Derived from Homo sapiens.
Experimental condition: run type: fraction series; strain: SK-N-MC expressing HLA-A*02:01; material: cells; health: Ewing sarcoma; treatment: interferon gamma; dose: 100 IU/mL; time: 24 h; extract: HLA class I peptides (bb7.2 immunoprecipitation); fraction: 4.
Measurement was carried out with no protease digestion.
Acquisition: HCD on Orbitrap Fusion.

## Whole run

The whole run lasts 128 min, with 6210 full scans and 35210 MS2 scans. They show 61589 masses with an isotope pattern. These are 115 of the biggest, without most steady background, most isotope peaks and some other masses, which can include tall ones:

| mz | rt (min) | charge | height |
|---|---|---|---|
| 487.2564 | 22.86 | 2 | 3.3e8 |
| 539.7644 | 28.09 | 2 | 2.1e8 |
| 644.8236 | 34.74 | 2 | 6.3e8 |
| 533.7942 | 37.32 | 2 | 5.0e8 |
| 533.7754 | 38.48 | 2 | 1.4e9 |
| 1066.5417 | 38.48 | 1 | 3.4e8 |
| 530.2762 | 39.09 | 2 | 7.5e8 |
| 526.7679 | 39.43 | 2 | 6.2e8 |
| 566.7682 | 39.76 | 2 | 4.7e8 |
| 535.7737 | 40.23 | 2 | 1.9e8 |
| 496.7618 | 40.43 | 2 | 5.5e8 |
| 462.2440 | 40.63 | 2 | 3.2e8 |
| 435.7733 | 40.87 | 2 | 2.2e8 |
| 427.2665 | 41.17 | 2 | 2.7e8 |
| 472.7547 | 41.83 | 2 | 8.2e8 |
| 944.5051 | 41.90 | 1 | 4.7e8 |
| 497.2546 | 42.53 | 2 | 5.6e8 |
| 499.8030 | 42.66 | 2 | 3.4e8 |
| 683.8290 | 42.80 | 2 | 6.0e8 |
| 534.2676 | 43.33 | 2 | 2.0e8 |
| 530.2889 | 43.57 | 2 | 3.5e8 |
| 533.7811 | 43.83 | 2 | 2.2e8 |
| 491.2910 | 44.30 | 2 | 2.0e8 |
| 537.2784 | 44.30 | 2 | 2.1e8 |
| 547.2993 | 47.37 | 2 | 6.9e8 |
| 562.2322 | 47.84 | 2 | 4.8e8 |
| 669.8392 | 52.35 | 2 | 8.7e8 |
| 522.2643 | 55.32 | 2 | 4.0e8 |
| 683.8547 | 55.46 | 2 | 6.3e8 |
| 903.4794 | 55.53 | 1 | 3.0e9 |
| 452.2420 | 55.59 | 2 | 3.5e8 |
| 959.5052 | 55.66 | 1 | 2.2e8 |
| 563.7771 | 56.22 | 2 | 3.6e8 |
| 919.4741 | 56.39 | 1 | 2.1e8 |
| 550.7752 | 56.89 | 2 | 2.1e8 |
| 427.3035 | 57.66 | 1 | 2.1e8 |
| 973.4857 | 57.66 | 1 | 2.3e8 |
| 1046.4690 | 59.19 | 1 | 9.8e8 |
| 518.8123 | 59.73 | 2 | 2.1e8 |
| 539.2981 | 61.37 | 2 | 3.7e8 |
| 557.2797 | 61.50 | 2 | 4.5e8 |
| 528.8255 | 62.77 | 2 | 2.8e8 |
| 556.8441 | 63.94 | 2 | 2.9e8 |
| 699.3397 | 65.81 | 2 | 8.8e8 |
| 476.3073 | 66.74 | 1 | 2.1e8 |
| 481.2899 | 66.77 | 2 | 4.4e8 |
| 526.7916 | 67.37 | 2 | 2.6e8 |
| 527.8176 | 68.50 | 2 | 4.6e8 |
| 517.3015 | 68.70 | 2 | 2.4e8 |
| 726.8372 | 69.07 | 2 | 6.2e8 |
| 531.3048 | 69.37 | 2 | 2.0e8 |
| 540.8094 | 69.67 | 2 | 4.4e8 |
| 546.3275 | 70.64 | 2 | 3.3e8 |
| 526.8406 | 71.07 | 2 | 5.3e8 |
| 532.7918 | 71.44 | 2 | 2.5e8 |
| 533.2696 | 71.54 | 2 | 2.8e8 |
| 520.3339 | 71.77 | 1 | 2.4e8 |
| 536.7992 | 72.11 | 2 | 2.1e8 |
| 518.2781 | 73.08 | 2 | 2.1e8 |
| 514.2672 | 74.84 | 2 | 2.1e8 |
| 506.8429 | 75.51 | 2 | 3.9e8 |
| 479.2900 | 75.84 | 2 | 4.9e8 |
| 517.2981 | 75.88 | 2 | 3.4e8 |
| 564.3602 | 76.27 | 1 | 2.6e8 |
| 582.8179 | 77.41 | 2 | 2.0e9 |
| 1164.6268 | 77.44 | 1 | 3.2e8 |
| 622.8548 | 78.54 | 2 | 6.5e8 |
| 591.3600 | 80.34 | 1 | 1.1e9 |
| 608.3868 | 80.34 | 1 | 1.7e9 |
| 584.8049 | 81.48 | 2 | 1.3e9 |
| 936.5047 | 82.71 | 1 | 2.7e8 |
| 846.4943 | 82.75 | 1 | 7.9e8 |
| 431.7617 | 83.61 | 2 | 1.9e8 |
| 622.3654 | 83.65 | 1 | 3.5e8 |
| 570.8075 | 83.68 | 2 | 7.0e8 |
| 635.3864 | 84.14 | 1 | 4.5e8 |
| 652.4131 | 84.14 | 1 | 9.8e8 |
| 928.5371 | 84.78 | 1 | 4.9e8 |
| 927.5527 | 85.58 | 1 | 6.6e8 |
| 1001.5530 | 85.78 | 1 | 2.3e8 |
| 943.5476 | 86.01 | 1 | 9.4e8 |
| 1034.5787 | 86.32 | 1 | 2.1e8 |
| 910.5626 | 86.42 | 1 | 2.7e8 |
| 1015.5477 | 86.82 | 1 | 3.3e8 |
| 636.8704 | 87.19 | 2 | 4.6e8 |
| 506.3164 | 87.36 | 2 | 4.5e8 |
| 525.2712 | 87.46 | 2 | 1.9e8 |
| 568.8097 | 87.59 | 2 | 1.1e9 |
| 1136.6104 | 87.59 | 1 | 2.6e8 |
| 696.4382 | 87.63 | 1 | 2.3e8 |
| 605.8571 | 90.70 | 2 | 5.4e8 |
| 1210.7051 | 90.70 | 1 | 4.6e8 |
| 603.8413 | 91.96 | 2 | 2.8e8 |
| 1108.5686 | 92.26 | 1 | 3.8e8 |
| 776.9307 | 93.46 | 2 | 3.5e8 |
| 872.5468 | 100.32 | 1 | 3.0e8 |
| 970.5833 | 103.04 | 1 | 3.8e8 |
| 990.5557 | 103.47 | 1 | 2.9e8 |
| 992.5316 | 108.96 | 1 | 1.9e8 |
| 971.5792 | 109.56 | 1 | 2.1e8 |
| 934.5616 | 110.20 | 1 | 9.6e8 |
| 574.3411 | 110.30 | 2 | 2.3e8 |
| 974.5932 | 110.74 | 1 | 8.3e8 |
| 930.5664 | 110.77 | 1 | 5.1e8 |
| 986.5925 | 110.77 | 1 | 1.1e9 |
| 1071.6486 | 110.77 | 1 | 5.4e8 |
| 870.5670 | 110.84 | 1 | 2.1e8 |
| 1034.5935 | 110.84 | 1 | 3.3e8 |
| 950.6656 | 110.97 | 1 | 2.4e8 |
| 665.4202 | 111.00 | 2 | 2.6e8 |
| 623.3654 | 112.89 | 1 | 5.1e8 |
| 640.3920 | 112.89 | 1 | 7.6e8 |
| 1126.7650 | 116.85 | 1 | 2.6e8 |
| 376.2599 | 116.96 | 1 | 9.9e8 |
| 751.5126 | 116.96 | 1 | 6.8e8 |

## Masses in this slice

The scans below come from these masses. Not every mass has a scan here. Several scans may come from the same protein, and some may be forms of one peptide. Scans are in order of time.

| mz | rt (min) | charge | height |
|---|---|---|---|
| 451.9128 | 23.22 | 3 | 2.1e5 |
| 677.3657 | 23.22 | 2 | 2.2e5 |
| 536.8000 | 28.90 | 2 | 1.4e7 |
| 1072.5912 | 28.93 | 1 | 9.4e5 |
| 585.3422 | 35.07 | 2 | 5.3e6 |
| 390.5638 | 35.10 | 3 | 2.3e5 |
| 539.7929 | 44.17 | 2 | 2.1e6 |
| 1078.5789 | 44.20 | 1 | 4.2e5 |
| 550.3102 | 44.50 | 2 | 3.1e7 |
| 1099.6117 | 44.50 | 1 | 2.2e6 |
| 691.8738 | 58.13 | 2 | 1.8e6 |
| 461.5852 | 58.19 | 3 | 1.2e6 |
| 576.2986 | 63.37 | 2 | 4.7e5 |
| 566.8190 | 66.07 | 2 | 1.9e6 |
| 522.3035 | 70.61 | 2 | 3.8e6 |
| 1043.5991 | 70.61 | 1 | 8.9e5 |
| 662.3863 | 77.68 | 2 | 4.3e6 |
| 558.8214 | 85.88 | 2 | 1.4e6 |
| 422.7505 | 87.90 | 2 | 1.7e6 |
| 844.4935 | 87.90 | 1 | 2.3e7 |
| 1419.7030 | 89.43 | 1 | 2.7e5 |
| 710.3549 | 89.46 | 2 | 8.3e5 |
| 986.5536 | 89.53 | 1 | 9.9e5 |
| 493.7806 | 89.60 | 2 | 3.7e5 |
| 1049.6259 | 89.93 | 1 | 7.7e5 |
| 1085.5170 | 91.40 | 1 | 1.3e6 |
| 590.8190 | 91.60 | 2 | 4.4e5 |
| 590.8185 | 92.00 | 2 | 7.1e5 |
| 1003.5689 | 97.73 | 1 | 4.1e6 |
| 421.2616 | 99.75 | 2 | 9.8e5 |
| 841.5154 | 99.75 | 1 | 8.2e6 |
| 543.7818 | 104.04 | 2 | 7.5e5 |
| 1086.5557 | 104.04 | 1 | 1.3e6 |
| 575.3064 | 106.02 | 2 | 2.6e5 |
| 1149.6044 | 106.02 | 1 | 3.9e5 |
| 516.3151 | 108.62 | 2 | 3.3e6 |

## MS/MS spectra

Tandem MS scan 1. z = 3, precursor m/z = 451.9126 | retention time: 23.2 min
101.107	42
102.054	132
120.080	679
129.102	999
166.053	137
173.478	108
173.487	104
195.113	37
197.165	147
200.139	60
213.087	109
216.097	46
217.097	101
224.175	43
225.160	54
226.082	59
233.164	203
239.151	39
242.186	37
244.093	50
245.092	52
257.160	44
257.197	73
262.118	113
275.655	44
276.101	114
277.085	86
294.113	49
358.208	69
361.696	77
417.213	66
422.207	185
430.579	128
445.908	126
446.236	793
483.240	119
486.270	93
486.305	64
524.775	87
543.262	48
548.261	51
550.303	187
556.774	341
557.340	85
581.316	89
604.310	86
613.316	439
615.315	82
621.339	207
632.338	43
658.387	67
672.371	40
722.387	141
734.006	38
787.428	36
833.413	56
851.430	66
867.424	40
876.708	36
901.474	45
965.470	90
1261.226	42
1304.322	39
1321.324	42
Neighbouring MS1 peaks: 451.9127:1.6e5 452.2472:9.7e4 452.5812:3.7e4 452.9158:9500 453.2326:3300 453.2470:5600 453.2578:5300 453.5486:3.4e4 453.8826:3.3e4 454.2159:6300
What it could be: {"KLFNETAKKQM[Oxidation]": "almost certain"}
Protein: Small kinetochore-associated protein (KNSTRN, Q9Y448)
What each peak is:
101.107	a1
102.054	E immonium
120.080	F immonium
166.053	y1
200.139	int(AK)
216.097	int(NE-CO)
224.175	b2-H2O
225.160	b2-NH3
226.082	int(NE-H2O)
242.186	b2
244.093	int(NE)
257.160	int(KQ)
257.197	int(KK)
262.118	int(FN)
275.655	y4^2+
276.101	y2-H2O
277.085	y2-NH3
294.113	y2
358.208	y3-CH4SO
361.696	y6^2+
417.213	y7-H2O^2+
422.207	y3
430.579	precursor-CH4SO^3+
445.908	precursor-H2O^3+
446.236	precursor-NH3^3+
483.240	y8^2+
486.270	b4-NH3
486.305	y4-CH4SO
524.775	y9-CH4SO^2+
548.261	y9-NH3^2+
550.303	y4
556.774	y9^2+
557.340	y5-CH4SO
581.316	y10-CH4SO^2+
604.310	y5-NH3
613.316	y10^2+
615.315	b5-NH3
621.339	y5
632.338	b5
658.387	y6-CH4SO
722.387	y6
787.428	y7-CH4SO
833.413	y7-H2O
851.430	y7
901.474	y8-CH4SO
965.470	y8

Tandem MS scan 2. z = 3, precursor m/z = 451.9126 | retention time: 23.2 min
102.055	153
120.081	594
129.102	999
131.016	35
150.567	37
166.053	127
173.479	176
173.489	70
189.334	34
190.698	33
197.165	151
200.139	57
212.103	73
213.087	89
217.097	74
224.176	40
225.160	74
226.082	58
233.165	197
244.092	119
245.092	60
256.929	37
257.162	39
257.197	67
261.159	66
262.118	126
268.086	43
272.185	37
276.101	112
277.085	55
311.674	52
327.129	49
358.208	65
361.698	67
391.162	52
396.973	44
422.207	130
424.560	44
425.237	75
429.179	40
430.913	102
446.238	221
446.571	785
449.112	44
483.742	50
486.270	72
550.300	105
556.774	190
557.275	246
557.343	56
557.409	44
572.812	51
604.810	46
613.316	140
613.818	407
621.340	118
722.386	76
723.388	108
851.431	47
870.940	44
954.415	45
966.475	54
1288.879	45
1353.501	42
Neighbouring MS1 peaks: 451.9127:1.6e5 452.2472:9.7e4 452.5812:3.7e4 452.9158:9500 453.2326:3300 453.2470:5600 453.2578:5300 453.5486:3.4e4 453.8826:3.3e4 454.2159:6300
The same precursor as scan 1 and at about the same time. Recurring here: that scan's y3, y4, y5, y6, y6^2+, y7, y9^2+ and y10^2+.
What it could be: {"KLFNETAKKQM[Oxidation]": "almost certain"}
Protein: Small kinetochore-associated protein (KNSTRN, Q9Y448)
What each peak is:
102.055	E immonium
120.081	F immonium
166.053	y1
224.176	b2-H2O
225.160	b2-NH3
276.101	y2-H2O
277.085	y2-NH3
358.208	y3-CH4SO
361.698	y6^2+
391.162	int(FNE)
422.207	y3
446.238	precursor-NH3^3+
486.270	b4-NH3
550.300	y4
556.774	y9^2+
557.275	y9^2+ M+1
557.343	y5-CH4SO
613.316	y10^2+
621.340	y5
722.386	y6
851.431	y7

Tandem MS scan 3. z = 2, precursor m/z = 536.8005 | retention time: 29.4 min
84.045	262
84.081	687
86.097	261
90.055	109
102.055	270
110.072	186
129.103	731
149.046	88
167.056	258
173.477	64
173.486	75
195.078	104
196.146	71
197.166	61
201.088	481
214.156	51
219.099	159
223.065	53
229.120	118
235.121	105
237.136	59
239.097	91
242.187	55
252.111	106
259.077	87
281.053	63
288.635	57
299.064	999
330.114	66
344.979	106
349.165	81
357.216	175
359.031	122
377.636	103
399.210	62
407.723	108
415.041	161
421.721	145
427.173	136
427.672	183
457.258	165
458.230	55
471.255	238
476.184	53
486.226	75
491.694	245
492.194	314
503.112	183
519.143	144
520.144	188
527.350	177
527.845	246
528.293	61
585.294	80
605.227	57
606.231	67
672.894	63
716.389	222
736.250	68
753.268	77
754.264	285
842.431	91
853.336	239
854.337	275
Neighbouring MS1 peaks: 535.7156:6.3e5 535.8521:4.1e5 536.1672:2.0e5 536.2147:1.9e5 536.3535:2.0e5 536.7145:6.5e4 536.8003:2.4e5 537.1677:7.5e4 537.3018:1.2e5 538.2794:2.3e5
What it could be: {"KLDPHNHVL": "highly likely"}
Protein: Stress-induced-phosphoprotein 1 (STIP1, P31948)
What each peak is:
84.081	K-NH3 immonium
86.097	L/I immonium
110.072	H immonium
242.187	b2
357.216	b3
421.721	b7^2+
471.255	b8^2+
528.293	precursor-NH3^2+
716.389	y6
842.431	b7

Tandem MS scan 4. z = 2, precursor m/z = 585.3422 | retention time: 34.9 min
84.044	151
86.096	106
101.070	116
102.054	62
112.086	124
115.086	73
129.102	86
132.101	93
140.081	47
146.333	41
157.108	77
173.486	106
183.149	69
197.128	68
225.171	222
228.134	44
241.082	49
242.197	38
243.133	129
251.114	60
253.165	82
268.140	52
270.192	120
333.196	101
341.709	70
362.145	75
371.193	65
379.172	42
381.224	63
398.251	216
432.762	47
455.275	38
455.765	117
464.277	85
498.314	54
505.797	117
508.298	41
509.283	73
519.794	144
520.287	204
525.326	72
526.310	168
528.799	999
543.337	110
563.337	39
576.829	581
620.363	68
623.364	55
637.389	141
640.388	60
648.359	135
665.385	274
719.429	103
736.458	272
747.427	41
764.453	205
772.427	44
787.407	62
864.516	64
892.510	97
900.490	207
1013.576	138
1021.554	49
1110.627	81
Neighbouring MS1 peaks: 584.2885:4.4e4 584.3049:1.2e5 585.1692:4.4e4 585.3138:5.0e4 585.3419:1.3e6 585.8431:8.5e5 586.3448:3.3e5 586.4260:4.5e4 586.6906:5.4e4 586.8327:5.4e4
What it could be: {"RLQQRVQEL": "almost certain"}
Protein: Ubiquitin-like modifier-activating enzyme 5 (UBA5, Q9GZZ9)
What each peak is:
84.044	E-H2O immonium
86.096	L/I immonium
101.070	Q immonium
102.054	E immonium
112.086	R-NH3 immonium
132.101	y1
228.134	int(VQ)
242.197	a2
243.133	y2-H2O
253.165	b2-NH3
270.192	b2
333.196	b5-NH3^2+
341.709	b5^2+
371.193	y3-H2O
381.224	b3-NH3
398.251	b3
455.275	b7^2+
498.314	a4
508.298	b4-H2O
509.283	b4-NH3
519.794	b8^2+
526.310	b4
576.829	precursor-NH3^2+
665.385	b5-NH3
764.453	b6-NH3
772.427	y6
892.510	b7-NH3
900.490	y7
1013.576	y8
1021.554	b8-NH3

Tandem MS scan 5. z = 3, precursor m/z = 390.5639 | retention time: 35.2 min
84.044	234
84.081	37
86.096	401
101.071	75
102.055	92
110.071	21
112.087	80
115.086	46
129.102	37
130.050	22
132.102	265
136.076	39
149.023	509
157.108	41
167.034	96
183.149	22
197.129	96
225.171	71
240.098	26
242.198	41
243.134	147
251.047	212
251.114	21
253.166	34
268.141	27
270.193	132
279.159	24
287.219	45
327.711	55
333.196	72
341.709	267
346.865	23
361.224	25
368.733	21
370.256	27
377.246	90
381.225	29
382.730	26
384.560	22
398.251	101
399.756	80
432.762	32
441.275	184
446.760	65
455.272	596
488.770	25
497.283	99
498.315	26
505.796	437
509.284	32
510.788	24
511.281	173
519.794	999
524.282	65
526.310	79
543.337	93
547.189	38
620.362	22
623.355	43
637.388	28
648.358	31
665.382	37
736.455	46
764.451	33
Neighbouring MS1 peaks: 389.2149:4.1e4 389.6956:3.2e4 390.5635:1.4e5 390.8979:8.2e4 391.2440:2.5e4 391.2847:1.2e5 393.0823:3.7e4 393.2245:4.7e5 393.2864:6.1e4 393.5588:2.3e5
The same neutral mass as scan 4, at another charge and at about the same time. Recurring here: that scan's b2, b3, b4, b5^2+, b7^2+, b8^2+ and y1.
What it could be: {"RLQQRVQEL": "almost certain"}
Protein: Ubiquitin-like modifier-activating enzyme 5 (UBA5, Q9GZZ9)
What each peak is:
84.044	E-H2O immonium
86.096	L/I immonium
101.071	Q immonium
102.055	E immonium
112.087	R-NH3 immonium
132.102	y1
242.198	a2
243.134	y2-H2O
253.166	b2-NH3
270.193	b2
333.196	b5-NH3^2+
341.709	b5^2+
370.256	a3
381.225	b3-NH3
382.730	b6-NH3^2+
384.560	precursor-H2O^3+
398.251	b3
446.760	b7-NH3^2+
455.272	b7^2+
498.315	a4
509.284	b4-NH3
510.788	b8-H2O^2+
511.281	b8-NH3^2+
519.794	b8^2+
526.310	b4
665.382	b5-NH3
764.451	b6-NH3

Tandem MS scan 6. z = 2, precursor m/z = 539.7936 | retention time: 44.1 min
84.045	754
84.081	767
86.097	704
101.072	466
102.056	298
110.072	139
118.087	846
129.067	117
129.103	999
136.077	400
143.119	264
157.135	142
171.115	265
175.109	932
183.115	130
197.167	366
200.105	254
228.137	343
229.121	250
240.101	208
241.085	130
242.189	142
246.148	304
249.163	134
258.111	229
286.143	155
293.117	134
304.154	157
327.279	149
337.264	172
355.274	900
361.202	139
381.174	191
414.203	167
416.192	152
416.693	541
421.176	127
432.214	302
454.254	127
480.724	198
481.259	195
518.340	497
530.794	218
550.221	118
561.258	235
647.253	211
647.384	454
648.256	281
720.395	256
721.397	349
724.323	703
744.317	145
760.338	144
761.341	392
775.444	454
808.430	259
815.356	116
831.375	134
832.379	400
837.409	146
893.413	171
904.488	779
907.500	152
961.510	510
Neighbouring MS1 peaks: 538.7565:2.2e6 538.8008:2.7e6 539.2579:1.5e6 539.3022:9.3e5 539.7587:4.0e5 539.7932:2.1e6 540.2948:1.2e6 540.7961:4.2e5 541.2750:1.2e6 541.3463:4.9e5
What it could be: {"KIIYEQEGV": "almost certain"}
Protein: TBC1 domain family member 15 (TBC1D15, Q8TC07)
What each peak is:
84.045	E-H2O immonium
84.081	K-NH3 immonium
86.097	L/I immonium
101.072	Q immonium
102.056	E immonium
118.087	y1
136.077	Y immonium
175.109	y2
240.101	int(EQ-H2O)
242.189	b2
258.111	int(EQ)
286.143	y3-H2O
293.117	int(YE)
304.154	y3
327.279	a3
337.264	b3-H2O
355.274	b3
414.203	y4-H2O
421.176	int(YEQ)
432.214	y4
481.259	b8^2+
518.340	b4
530.794	precursor-H2O^2+
550.221	int(YEQE)
561.258	y5
647.384	b5
724.323	y6
775.444	b6
837.409	y7
904.488	b7
961.510	b8

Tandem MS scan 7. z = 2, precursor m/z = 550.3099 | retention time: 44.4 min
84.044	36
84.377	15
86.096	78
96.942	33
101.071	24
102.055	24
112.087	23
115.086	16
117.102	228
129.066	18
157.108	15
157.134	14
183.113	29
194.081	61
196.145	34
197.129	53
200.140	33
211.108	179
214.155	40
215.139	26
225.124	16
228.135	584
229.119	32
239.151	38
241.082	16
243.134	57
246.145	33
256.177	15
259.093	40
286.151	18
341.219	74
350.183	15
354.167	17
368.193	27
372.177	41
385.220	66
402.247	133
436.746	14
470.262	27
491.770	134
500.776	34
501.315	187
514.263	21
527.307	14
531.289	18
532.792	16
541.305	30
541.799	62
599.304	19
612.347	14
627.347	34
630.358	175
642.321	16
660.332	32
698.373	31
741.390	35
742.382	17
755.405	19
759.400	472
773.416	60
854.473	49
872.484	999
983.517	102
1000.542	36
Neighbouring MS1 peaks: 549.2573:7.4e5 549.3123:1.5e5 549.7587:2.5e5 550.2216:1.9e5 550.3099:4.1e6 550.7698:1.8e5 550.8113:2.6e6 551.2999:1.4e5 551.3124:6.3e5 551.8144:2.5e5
What it could be: {"VQIEEVRQV": "almost certain"}
Protein: Interleukin enhancer-binding factor 2 (ILF2, Q12905)
What each peak is:
84.044	E-H2O immonium
86.096	L/I immonium
101.071	Q immonium
102.055	E immonium
112.087	R-NH3 immonium
200.140	a2
211.108	b2-NH3
215.139	int(IE-CO)
225.124	int(IE-H2O)
228.135	b2
229.119	y2-NH3
241.082	int(EE-H2O)
243.134	int(IE)
246.145	y2
256.177	int(VR)
259.093	int(EE)
341.219	b3
354.167	int(IEE-H2O)
372.177	int(IEE)
385.220	y3-NH3
402.247	y3
436.746	y7^2+
470.262	b4
491.770	b8^2+
500.776	y8^2+
501.315	y4
514.263	int(EEVR)
541.305	precursor-H2O^2+
541.799	precursor-NH3^2+
599.304	b5
612.347	y5-H2O
630.358	y5
698.373	b6
741.390	y6-H2O
759.400	y6
854.473	b7
872.484	y7
983.517	y8-NH3
1000.542	y8

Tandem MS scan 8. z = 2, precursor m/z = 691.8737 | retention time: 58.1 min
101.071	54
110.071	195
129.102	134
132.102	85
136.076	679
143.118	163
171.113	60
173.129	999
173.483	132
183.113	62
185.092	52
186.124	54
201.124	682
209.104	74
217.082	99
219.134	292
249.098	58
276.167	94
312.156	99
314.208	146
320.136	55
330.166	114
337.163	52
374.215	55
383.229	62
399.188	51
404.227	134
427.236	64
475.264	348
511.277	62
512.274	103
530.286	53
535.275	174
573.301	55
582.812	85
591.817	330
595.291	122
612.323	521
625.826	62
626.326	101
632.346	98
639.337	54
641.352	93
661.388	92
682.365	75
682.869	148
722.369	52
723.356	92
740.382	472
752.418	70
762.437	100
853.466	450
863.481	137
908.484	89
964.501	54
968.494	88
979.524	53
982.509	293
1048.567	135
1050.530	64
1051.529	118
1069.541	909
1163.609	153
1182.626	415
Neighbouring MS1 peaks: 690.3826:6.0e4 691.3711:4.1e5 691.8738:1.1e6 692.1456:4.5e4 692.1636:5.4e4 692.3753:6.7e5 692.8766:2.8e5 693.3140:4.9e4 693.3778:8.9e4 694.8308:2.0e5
What it could be: {"SLLSELQHAQRT": "almost certain"}
Protein: Guanylate-binding protein 5 (GBP5, Q96PP8)
What each peak is:
101.071	Q immonium
110.071	H immonium
173.129	a2
183.113	b2-H2O
201.124	b2
209.104	int(HA)
217.082	int(SE)
276.167	y2
312.156	int(LSE-H2O)
314.208	b3
330.166	int(LSE)
337.163	int(QHA)
383.229	b4-H2O
404.227	y3
427.236	y7^2+
475.264	y4
512.274	b5-H2O
530.286	b5
535.275	y9^2+
582.812	y10-H2O^2+
591.817	y10^2+
595.291	y5-NH3
612.323	y5
632.346	b11^2+
682.869	precursor-H2O^2+
722.369	y6-H2O
723.356	y6-NH3
740.382	y6
853.466	y7
908.484	b8
964.501	y8-H2O
979.524	b9
982.509	y8
1051.529	y9-H2O
1069.541	y9
1182.626	y10

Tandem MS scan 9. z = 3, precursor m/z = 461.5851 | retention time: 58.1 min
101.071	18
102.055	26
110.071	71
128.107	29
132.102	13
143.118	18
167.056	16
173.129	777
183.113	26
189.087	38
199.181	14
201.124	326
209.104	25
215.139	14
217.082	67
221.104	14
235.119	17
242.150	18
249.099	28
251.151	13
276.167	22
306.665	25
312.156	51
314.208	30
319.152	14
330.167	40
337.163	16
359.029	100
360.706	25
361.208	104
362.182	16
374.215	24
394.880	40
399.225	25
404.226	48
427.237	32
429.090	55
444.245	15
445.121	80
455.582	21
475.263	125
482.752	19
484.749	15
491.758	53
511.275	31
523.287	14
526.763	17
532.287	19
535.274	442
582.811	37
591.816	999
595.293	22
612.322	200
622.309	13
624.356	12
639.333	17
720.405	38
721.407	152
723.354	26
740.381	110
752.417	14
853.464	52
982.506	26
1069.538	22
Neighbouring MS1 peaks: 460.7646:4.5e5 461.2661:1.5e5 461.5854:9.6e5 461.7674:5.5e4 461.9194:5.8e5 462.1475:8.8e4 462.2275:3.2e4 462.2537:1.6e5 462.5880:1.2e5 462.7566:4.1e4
The same neutral mass as scan 8, in a different charge state and at about the same time. Recurring here: scan 8's y5, y6, y7, y7^2+, y8, y9, y9^2+ and y10^2+.
What it could be: {"SLLSELQHAQRT": "almost certain"}
Protein: Guanylate-binding protein 5 (GBP5, Q96PP8)
What each peak is:
101.071	Q immonium
102.055	y1-H2O
110.071	H immonium
173.129	a2
183.113	b2-H2O
189.087	int(SE-CO)
201.124	b2
209.104	int(HA)
217.082	int(SE)
242.150	int(LQ)
276.167	y2
306.665	y5^2+
312.156	int(LSE-H2O)
314.208	b3
330.167	int(LSE)
337.163	int(QHA)
362.182	y6-NH3^2+
394.880	y10^3+
404.226	y3
427.237	y7^2+
455.582	precursor-H2O^3+
475.263	y4
482.752	y8-H2O^2+
491.758	y8^2+
526.763	y9-NH3^2+
535.274	y9^2+
582.811	y10-H2O^2+
591.816	y10^2+
595.293	y5-NH3
612.322	y5
723.354	y6-NH3
740.381	y6
853.464	y7
982.506	y8
1069.538	y9

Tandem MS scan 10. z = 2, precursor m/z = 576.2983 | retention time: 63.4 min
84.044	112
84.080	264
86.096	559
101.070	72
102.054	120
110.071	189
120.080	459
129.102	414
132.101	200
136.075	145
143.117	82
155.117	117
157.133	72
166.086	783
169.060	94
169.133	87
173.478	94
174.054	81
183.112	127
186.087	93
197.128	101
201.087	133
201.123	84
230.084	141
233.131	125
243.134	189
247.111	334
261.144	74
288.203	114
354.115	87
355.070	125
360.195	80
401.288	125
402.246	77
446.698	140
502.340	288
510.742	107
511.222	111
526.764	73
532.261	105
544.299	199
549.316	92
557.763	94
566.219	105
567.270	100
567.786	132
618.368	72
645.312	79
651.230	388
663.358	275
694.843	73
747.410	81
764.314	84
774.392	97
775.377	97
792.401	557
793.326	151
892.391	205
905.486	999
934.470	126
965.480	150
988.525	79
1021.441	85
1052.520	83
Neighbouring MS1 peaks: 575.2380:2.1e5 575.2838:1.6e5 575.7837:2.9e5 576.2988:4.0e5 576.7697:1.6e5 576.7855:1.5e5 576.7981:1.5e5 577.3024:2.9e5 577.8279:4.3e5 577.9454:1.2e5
What it could be: {"VM[Oxidation]LENFRNL": "almost certain"}
Protein: Zinc finger protein 284 (ZNF284, Q2VY69) (or a close relative)
What each peak is:
84.044	E-H2O immonium
86.096	L/I immonium
102.054	E immonium
120.080	F immonium
132.101	y1
183.112	b2-CH4SO
247.111	b2
360.195	b3
402.246	y3
526.764	y8^2+
532.261	int(NFRN)
544.299	precursor-CH4SO^2+
549.316	y4
567.786	precursor-NH3^2+
663.358	y5
774.392	y6-H2O
775.377	y6-NH3
792.401	y6
905.486	y7
988.525	y8-CH4SO
1052.520	y8

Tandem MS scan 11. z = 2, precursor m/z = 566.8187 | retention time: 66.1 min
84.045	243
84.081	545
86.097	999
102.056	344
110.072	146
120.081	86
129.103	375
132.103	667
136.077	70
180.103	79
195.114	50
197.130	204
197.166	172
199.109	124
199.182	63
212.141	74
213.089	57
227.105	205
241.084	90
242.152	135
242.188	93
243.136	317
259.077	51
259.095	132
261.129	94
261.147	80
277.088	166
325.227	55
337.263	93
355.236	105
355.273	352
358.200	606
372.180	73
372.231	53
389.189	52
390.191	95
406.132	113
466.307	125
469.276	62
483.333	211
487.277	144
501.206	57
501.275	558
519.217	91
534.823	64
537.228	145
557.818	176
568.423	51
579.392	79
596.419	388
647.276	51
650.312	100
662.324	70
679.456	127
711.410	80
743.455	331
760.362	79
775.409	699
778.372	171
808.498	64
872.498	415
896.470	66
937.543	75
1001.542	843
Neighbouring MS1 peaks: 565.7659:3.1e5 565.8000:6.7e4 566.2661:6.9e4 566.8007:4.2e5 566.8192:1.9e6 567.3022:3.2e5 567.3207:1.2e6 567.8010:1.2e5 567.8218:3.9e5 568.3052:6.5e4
What it could be: {"KLIQLM[Oxidation]EEI": "almost certain"}
Protein: Probable ATP-dependent RNA helicase DDX17 (DDX17, Q92841)
What each peak is:
84.045	E-H2O immonium
84.081	K-NH3 immonium
86.097	L/I immonium
102.056	E immonium
132.103	y1
241.084	int(EE-H2O)
242.152	int(IQ)
242.188	b2
243.136	y2-H2O
259.077	int(M[Oxidation]E-H2O)
259.095	int(EE)
261.129	int(LM[Oxidation])
261.147	y2
277.088	int(M[Oxidation]E)
337.263	b3-H2O
355.236	int(LIQ)
355.273	b3
372.180	y3-H2O
372.231	b6^2+
389.189	int(QLM[Oxidation])
390.191	y3
406.132	int(M[Oxidation]EE)
466.307	b4-NH3
483.333	b4
501.275	b8^2+
519.217	y4-H2O
534.823	precursor-CH4SO^2+
537.228	y4
557.818	precursor-H2O^2+
568.423	a5
579.392	b5-NH3
596.419	b5
650.312	y5
679.456	b6-CH4SO
743.455	b6
760.362	y6-H2O
778.372	y6
808.498	b7-CH4SO
872.498	b7
937.543	b8-CH4SO
1001.542	b8

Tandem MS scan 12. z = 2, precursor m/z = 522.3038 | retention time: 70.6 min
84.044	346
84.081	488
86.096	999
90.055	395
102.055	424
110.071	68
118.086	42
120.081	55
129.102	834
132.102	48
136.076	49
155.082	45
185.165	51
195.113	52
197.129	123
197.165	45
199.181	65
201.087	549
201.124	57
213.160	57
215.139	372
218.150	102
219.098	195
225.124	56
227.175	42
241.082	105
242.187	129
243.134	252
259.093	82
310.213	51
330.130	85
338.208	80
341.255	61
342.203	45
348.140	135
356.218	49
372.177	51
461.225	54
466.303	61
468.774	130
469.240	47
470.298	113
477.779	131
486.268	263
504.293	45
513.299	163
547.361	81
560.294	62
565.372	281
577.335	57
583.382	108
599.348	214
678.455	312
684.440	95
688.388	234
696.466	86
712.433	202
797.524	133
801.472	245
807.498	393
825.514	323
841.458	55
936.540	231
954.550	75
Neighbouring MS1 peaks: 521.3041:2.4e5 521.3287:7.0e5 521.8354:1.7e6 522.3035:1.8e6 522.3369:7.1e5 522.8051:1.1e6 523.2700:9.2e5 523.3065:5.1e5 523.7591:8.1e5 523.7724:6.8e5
What it could be: {"ELIKVLEEA": "almost certain"}
Protein: Probable ATP-dependent RNA helicase DDX17 (DDX17, Q92841)
What each peak is:
84.044	E-H2O immonium
84.081	K-NH3 immonium
86.096	L/I immonium
90.055	y1
102.055	a1
185.165	int(VL-CO)
199.181	int(LI-CO)
201.087	y2-H2O
213.160	int(VL)
215.139	a2
219.098	y2
225.124	b2-H2O
227.175	int(LI)
241.082	int(EE-H2O)
242.187	int(IK)
243.134	b2
259.093	int(EE)
330.130	y3-H2O
338.208	b3-H2O
341.255	int(IKV)
342.203	int(VLE)
348.140	y3
356.218	b3
372.177	int(LEE)
461.225	y4
466.303	b4-H2O
468.774	b8-H2O^2+
470.298	int(KVLE)
477.779	b8^2+
513.299	precursor-H2O^2+
560.294	y5
565.372	b5-H2O
583.382	b5
678.455	b6-H2O
688.388	y6
696.466	b6
801.472	y7
807.498	b7-H2O
825.514	b7
936.540	b8-H2O
954.550	b8

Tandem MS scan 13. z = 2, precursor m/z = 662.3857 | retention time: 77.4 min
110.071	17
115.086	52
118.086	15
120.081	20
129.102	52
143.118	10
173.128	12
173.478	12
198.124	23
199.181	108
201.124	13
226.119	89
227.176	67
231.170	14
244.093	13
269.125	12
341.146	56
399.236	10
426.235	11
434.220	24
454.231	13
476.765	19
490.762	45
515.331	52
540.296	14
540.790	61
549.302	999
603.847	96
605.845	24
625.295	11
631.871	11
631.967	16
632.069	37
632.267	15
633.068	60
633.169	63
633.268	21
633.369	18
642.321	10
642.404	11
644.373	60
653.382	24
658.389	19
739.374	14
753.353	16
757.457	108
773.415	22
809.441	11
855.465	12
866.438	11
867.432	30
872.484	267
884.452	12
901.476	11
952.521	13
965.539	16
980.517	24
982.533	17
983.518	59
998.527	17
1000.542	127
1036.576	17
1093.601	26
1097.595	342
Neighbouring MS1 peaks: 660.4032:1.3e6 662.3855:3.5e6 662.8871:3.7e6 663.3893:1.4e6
What it could be: {"ILPQDLERAGLV": "almost certain"}
Protein: Surfeit locus protein 6 (SURF6, O75683)
What each peak is:
118.086	y1
198.124	int(PQ-CO)
199.181	a2
226.119	int(PQ)
227.176	b2
231.170	y2
244.093	int(QD)
341.146	int(PQD)
399.236	int(LER)
454.231	int(LPQD)
515.331	y5
540.296	y10-H2O^2+
540.790	y10-NH3^2+
549.302	y10^2+
603.847	b11^2+
605.845	y11^2+
644.373	y6
653.382	precursor-H2O^2+
739.374	int(PQDLER)
757.457	y7
809.441	b7
855.465	y8-NH3
872.484	y8
965.539	b8
982.533	y9-H2O
983.518	y9-NH3
1000.542	y9
1036.576	b9
1093.601	b10
1097.595	y10

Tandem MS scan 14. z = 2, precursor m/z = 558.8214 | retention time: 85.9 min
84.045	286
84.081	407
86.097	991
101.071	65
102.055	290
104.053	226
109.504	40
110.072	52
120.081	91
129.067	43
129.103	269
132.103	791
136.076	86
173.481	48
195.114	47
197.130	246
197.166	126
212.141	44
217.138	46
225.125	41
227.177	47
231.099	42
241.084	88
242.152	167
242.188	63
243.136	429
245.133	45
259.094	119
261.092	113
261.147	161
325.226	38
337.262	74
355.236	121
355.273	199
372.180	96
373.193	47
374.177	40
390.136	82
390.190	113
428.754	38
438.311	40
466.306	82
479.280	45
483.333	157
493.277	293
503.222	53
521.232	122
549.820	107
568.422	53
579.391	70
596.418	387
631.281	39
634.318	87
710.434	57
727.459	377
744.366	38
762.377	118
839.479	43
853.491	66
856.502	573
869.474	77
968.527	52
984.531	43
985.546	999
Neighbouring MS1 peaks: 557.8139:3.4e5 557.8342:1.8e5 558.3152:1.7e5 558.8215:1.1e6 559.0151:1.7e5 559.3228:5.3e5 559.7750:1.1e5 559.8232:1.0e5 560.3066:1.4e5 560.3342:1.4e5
Compared with scan 11, the neutral mass is about 15.99 Da lighter. Recurring here: scan 11's b2, b3, b4, b5, y1, y2 and y3. Moved by the same mass, divided by the ion's charge: scan 11's b6 to 727.459, b7 to 856.502, b8 to 985.546, b8^2+ to 493.277, y4 to 521.232.
What it could be: {"KLIQLMEEI": "almost certain"}
Protein: Probable ATP-dependent RNA helicase DDX17 (DDX17, Q92841)
What each peak is:
84.045	E-H2O immonium
84.081	K-NH3 immonium
86.097	L/I immonium
101.071	Q immonium
102.055	E immonium
104.053	M immonium
132.103	y1
217.138	int(LM-CO)
227.177	int(LI)
231.099	int(EE-CO)
241.084	int(EE-H2O)
242.152	int(IQ)
242.188	b2
243.136	y2-H2O
245.133	int(LM)
259.094	int(EE)
261.092	int(ME)
261.147	y2
337.262	b3-H2O
355.236	int(LIQ)
355.273	b3
372.180	y3-H2O
373.193	int(QLM)
374.177	int(LME)
390.136	int(MEE)
390.190	y3
428.754	b7^2+
466.306	b4-NH3
483.333	b4
493.277	b8^2+
503.222	y4-H2O
521.232	y4
549.820	precursor-H2O^2+
568.422	a5
579.391	b5-NH3
596.418	b5
634.318	y5
710.434	b6-NH3
727.459	b6
744.366	y6-H2O
762.377	y6
839.479	b7-NH3
856.502	b7
968.527	b8-NH3
985.546	b8

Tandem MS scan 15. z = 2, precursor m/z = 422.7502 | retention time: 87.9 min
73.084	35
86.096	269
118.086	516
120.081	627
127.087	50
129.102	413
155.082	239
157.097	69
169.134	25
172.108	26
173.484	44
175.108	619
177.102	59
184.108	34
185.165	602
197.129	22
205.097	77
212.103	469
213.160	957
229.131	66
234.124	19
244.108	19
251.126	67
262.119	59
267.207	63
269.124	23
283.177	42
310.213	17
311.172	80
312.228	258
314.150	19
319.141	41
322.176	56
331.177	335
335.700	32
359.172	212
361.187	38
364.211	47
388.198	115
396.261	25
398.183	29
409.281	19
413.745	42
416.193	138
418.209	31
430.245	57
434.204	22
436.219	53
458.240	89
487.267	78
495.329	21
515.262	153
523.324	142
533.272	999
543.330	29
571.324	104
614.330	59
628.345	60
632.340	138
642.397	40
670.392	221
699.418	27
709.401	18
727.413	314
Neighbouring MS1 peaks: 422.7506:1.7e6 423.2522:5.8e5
What it could be: {"VLVPGGFGV": "almost certain"}
Protein: CTP synthase 1 (CTPS1, P17812)
What each peak is:
86.096	L/I immonium
118.086	y1
120.081	F immonium
127.087	int(PG-CO)
155.082	int(PG)
157.097	y2-H2O
169.134	int(VP-CO)
175.108	y2
177.102	int(GF-CO)
185.165	a2
197.129	int(VP)
205.097	int(GF)
212.103	int(PGG)
213.160	b2
262.119	int(GGF)
310.213	int(LVP)
311.172	int(VPGG)
312.228	b3
319.141	int(GGFG)
322.176	y3
359.172	int(PGGF)
361.187	y4-H2O
409.281	b4
413.745	precursor-H2O^2+
416.193	int(PGGFG)
436.219	y5
495.329	a6
523.324	b6
533.272	y6
632.340	y7
642.397	a7
670.392	b7
699.418	a8
709.401	b8-H2O
727.413	b8

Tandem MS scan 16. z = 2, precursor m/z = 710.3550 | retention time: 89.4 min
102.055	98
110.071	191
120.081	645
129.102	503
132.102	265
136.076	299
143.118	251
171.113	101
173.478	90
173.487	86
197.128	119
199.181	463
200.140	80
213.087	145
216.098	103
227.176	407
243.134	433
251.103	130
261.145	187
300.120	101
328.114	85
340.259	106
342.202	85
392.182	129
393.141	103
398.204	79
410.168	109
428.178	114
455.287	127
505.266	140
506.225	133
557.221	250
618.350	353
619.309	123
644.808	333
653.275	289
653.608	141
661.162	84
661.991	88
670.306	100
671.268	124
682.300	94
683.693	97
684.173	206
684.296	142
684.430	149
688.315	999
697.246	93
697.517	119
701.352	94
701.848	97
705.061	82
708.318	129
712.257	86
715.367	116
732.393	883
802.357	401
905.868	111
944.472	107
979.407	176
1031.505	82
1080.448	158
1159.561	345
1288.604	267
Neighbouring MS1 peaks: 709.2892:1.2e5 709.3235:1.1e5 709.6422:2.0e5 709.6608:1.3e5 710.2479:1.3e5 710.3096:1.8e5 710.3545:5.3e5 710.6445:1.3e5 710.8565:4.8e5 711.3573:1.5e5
What it could be: {"LLIDYNPDSQEL": "almost certain"}
Protein: Suppressor of SWI4 1 homolog (PPAN, Q9NQ55)
What each peak is:
102.055	E immonium
132.102	y1
136.076	Y immonium
199.181	a2
213.087	int(PD)
216.098	int(SQ)
227.176	b2
243.134	y2-H2O
261.145	y2
300.120	int(PDS)
340.259	b3
342.202	int(LID)
392.182	int(IDY)
393.141	int(DYN)
428.178	int(PDSQ)
455.287	b4
505.266	int(LIDY)
506.225	int(IDYN)
557.221	int(PDSQE)
618.350	b5
670.306	y6-H2O
688.315	y6
701.352	precursor-H2O^2+
701.848	precursor-NH3^2+
715.367	b6-NH3
732.393	b6
802.357	y7
944.472	b8
1031.505	b9
1080.448	y9
1159.561	b10
1288.604	b11

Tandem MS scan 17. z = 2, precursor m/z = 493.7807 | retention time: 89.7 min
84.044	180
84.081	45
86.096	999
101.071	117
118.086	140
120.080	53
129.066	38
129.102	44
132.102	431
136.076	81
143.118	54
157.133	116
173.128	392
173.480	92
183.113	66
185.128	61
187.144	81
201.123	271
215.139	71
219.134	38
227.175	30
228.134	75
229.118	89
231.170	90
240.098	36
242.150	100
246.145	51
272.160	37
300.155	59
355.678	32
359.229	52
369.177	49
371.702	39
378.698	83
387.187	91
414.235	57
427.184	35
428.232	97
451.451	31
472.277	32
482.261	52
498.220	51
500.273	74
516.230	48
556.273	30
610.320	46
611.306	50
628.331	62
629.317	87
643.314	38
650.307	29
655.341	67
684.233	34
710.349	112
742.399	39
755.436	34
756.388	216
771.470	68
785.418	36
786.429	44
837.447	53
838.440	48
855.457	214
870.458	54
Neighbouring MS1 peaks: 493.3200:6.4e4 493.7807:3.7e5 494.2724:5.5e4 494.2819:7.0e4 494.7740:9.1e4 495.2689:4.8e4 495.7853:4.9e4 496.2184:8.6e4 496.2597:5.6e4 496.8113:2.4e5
What it could be: {"SLADLQQVI": "almost certain"}
Protein: Pleckstrin homology domain-containing family M member 3 (PLEKHM3, Q6ZWE6)
What each peak is:
84.044	Q-NH3 immonium
86.096	L/I immonium
101.071	Q immonium
132.102	y1
157.133	int(LA-CO)
173.128	a2
183.113	b2-H2O
185.128	int(LA)
201.123	b2
228.134	int(QV)
229.118	int(DL)
231.170	y2
242.150	int(LQ)
272.160	b3
300.155	int(LAD)
359.229	y3
369.177	b4-H2O
387.187	b4
472.277	a5
482.261	b5-H2O
500.273	b5
610.320	b6-H2O
611.306	b6-NH3
628.331	b6
756.388	b7
786.429	y7
837.447	b8-H2O
855.457	b8

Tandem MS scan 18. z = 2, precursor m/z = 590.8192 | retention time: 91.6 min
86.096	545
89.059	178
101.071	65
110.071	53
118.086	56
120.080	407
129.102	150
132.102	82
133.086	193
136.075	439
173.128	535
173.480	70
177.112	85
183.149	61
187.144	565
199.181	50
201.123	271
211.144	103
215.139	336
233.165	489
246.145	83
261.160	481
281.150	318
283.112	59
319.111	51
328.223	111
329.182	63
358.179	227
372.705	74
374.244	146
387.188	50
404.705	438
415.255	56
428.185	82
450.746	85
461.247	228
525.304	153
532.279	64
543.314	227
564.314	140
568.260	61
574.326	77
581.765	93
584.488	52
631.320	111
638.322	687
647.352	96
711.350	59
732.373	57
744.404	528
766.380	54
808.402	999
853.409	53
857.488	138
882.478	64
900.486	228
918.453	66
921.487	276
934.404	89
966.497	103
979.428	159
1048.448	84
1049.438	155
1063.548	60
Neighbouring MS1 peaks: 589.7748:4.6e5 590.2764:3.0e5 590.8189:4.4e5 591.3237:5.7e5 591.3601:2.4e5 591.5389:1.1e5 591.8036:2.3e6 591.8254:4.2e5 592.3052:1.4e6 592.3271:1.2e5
What it could be: {"TILSQPLM[Oxidation]YV": "almost certain"}
Protein: Mitochondrial carrier homolog 2 (MTCH2, Q9Y6C9)
What each peak is:
86.096	L/I immonium
101.071	Q immonium
118.086	y1
136.075	Y immonium
187.144	a2
215.139	b2
281.150	y2
328.223	b3
329.182	int(LSQ)
358.179	int(PLM[Oxidation])
415.255	b4
428.185	y3
525.304	b5-H2O
543.314	b5
574.326	y5-CH4SO
638.322	y5
766.380	y6
853.409	y7
882.478	b8-H2O
900.486	b8
966.497	y8
1063.548	b9
Looks chimeric with: FLLPM[Oxidation]FERL/2 at m/z 591.32, with y1 132.102, b2 261.160, b3 374.244, y4 564.314, y5 711.350, y6 808.402, y7 921.487

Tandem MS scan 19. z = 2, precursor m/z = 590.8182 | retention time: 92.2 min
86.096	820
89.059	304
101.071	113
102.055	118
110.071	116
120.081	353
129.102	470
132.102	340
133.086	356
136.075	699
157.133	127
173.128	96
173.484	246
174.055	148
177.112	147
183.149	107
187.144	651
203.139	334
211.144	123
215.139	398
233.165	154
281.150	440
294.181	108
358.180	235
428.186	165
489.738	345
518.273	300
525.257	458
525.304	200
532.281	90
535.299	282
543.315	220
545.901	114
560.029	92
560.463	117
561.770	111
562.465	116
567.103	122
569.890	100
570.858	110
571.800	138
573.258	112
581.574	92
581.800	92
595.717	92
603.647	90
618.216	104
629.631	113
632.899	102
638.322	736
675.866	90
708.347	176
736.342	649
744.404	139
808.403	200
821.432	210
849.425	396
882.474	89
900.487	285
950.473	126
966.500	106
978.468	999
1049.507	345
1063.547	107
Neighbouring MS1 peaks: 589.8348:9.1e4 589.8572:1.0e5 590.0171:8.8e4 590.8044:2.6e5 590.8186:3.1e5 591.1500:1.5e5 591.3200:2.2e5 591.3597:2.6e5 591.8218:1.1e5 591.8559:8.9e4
Same precursor as scan 18. The peaks in common include scan 18's b2, b5, b8, b9, y2, y3, y5 and y8.
What it could be: {"TILSQPLM[Oxidation]YV": "almost certain"}
Protein: Mitochondrial carrier homolog 2 (MTCH2, Q9Y6C9)
What each peak is:
86.096	L/I immonium
101.071	Q immonium
136.075	Y immonium
187.144	a2
215.139	b2
281.150	y2
358.180	int(PLM[Oxidation])
428.186	y3
525.304	b5-H2O
543.315	b5
638.322	y5
882.474	b8-H2O
900.487	b8
966.500	y8
1063.547	b9

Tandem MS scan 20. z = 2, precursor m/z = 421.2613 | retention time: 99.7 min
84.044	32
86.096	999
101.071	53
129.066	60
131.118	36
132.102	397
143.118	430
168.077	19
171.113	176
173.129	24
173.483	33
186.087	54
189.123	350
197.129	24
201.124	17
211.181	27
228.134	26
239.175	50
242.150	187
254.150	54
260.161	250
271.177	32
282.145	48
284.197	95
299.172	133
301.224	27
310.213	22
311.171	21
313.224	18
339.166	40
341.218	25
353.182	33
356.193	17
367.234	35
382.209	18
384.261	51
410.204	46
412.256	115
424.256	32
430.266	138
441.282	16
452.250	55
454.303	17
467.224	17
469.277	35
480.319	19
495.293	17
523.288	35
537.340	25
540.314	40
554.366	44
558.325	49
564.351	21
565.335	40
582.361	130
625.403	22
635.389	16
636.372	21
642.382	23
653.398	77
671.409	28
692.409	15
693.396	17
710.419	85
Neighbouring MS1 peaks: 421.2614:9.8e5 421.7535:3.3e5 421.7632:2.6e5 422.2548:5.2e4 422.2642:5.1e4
What it could be: {"GLLQGIAGL": "almost certain"}
Protein: LHFPL tetraspan subfamily member 2 protein (LHFPL2, Q6ZUX7)
What each peak is:
84.044	Q-NH3 immonium
86.096	L/I immonium
101.071	Q immonium
129.066	int(AG)
132.102	y1
143.118	a2
171.113	b2
186.087	int(QG)
189.123	y2
242.150	y3-H2O
260.161	y3
284.197	b3
299.172	int(LQG)
384.261	a4
412.256	b4
430.266	y5
441.282	a5
452.250	b5-NH3
469.277	b5
554.366	a6
558.325	y6
564.351	b6-H2O
565.335	b6-NH3
582.361	b6
625.403	a7
635.389	b7-H2O
636.372	b7-NH3
653.398	b7
671.409	y7
692.409	b8-H2O
693.396	b8-NH3
710.419	b8

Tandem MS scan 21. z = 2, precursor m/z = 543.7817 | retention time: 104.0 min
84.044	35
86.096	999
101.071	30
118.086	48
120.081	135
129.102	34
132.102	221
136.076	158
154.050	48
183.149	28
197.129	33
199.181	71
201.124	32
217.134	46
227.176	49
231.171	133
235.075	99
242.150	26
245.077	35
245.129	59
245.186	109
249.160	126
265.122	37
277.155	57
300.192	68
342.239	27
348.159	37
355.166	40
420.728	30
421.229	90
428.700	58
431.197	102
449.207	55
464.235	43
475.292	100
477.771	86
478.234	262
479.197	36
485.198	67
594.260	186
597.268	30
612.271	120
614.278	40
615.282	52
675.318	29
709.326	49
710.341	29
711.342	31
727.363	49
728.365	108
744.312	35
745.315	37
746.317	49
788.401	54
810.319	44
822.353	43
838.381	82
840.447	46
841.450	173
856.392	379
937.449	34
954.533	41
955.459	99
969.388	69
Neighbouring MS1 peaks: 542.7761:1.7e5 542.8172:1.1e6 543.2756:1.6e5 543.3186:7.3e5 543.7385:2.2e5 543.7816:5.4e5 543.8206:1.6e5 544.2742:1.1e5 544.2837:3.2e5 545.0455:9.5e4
What it could be: {"SM[Oxidation]LTYPFVL": "almost certain"}
Protein: Mitochondrial carrier homolog 2 (MTCH2, Q9Y6C9)
What each peak is:
86.096	L/I immonium
120.081	F immonium
132.102	y1
136.076	Y immonium
217.134	int(PF-CO)
231.171	y2
235.075	b2
245.129	int(PF)
348.159	b3
431.197	b4-H2O
449.207	b4
475.292	y4
594.260	b5-H2O
612.271	b5
709.326	b6
838.381	b7-H2O
856.392	b7
937.449	b8-H2O
955.459	b8

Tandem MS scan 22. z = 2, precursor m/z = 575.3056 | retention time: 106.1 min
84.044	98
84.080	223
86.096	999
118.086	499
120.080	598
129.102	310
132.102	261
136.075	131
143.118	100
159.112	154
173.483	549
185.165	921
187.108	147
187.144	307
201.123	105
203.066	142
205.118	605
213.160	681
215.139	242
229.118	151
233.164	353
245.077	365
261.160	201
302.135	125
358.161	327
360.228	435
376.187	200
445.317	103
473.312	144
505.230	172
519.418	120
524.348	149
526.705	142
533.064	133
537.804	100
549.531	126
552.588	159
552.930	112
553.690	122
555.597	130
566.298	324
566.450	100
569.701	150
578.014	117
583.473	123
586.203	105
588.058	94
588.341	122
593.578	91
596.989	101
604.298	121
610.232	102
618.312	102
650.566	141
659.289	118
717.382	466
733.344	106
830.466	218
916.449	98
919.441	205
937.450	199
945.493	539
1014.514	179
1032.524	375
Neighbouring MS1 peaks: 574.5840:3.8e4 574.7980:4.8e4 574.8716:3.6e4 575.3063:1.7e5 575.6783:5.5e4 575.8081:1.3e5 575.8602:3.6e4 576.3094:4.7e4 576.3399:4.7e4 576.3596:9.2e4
What it could be: {"VIFIDELDSV": "almost certain"}
Protein: ATP-dependent zinc metalloprotease YME1L1 (YME1L1, Q96TA2)
What each peak is:
84.044	E-H2O immonium
86.096	L/I immonium
118.086	y1
120.080	F immonium
185.165	a2
187.108	y2-H2O
201.123	int(ID-CO)
203.066	int(DS)
205.118	y2
213.160	b2
229.118	int(ID)
233.164	int(IF-CO)
245.077	int(DE)
261.160	int(IF)
302.135	y3-H2O
358.161	int(IDE)
360.228	b3
376.187	int(FID)
445.317	a4
473.312	b4
505.230	int(FIDE)
566.298	precursor-H2O^2+
588.341	b5
659.289	y6-H2O
717.382	b6
830.466	b7
919.441	y8-H2O
937.450	y8
945.493	b8
1014.514	b9-H2O
1032.524	b9

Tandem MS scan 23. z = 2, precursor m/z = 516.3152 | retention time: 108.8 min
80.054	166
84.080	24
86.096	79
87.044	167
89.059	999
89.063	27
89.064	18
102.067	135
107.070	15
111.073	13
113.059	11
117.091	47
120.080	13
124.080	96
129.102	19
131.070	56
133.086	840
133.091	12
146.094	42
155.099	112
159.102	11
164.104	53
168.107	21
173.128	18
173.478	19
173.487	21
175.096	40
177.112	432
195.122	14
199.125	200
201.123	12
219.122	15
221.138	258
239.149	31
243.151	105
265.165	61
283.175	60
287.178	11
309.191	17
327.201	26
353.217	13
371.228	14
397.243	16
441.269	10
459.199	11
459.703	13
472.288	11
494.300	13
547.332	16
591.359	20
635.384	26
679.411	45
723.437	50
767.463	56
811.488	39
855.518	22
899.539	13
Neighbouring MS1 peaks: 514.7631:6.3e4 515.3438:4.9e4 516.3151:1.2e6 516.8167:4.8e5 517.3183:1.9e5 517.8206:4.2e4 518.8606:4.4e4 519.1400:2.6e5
What it could be: unidentified

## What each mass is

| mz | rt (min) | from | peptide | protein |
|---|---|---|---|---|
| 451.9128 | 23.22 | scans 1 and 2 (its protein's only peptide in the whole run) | KLFNETAKKQM[Oxidation] | KNSTRN (rests on one peptide) |
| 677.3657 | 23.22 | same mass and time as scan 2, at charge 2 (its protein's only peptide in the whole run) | KLFNETAKKQM[Oxidation] | KNSTRN (rests on one peptide) |
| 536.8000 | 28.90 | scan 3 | KLDPHNHVL | STIP1 |
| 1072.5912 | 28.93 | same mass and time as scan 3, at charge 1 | KLDPHNHVL | STIP1 |
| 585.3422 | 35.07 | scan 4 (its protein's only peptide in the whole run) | RLQQRVQEL | UBA5 (rests on one peptide) |
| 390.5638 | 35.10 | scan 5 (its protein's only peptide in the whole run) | RLQQRVQEL | UBA5 (rests on one peptide) |
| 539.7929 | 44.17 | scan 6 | KIIYEQEGV | TBC1D15 |
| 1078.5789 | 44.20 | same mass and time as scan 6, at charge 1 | KIIYEQEGV | TBC1D15 |
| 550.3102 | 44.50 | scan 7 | VQIEEVRQV | ILF2 |
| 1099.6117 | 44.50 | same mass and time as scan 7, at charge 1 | VQIEEVRQV | ILF2 |
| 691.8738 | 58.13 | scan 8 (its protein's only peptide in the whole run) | SLLSELQHAQRT | GBP5 (rests on one peptide) |
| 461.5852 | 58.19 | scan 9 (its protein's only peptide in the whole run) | SLLSELQHAQRT | GBP5 (rests on one peptide) |
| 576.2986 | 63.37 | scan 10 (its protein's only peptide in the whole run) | VM[Oxidation]LENFRNL | ZNF284 (or a close relative) (rests on one peptide) |
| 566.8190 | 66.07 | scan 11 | KLIQLM[Oxidation]EEI | DDX17 |
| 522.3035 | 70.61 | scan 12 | ELIKVLEEA | DDX17 |
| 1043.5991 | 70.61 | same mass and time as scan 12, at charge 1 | ELIKVLEEA | DDX17 |
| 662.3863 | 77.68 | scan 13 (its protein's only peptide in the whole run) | ILPQDLERAGLV | SURF6 (rests on one peptide) |
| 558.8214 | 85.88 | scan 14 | KLIQLMEEI | DDX17 |
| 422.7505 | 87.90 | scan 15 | VLVPGGFGV | CTPS1 |
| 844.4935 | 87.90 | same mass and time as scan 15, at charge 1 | VLVPGGFGV | CTPS1 |
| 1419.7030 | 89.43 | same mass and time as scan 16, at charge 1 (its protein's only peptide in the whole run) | LLIDYNPDSQEL | PPAN (rests on one peptide) |
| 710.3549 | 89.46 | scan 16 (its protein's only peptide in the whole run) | LLIDYNPDSQEL | PPAN (rests on one peptide) |
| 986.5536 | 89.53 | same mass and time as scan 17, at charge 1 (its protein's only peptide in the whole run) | SLADLQQVI | PLEKHM3 (rests on one peptide) |
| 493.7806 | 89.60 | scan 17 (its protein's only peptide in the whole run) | SLADLQQVI | PLEKHM3 (rests on one peptide) |
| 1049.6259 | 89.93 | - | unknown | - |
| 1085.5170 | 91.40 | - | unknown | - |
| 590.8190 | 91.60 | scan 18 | TILSQPLM[Oxidation]YV | MTCH2 |
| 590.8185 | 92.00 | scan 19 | TILSQPLM[Oxidation]YV | MTCH2 |
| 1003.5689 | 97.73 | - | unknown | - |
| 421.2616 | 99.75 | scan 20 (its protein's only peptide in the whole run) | GLLQGIAGL | LHFPL2 (rests on one peptide) |
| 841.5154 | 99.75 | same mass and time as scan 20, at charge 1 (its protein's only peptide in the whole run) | GLLQGIAGL | LHFPL2 (rests on one peptide) |
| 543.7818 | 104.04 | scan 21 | SM[Oxidation]LTYPFVL | MTCH2 |
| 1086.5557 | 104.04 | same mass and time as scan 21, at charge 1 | SM[Oxidation]LTYPFVL | MTCH2 |
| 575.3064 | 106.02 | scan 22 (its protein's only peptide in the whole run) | VIFIDELDSV | YME1L1 (rests on one peptide) |
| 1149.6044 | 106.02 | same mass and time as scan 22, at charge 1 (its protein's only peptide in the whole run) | VIFIDELDSV | YME1L1 (rests on one peptide) |
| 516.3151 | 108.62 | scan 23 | unknown | - |

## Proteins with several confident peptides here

- Scans 11, 12 and 14: 2 peptides of Probable ATP-dependent RNA helicase DDX17 (DDX17, Q92841). These scans cover residues 405-413 and 532-540 of its 729 residues.
- Scans 18, 19 and 21: 2 peptides of Mitochondrial carrier homolog 2 (MTCH2, Q9Y6C9). These scans cover residues 15-24 and 231-239 of its 303 residues.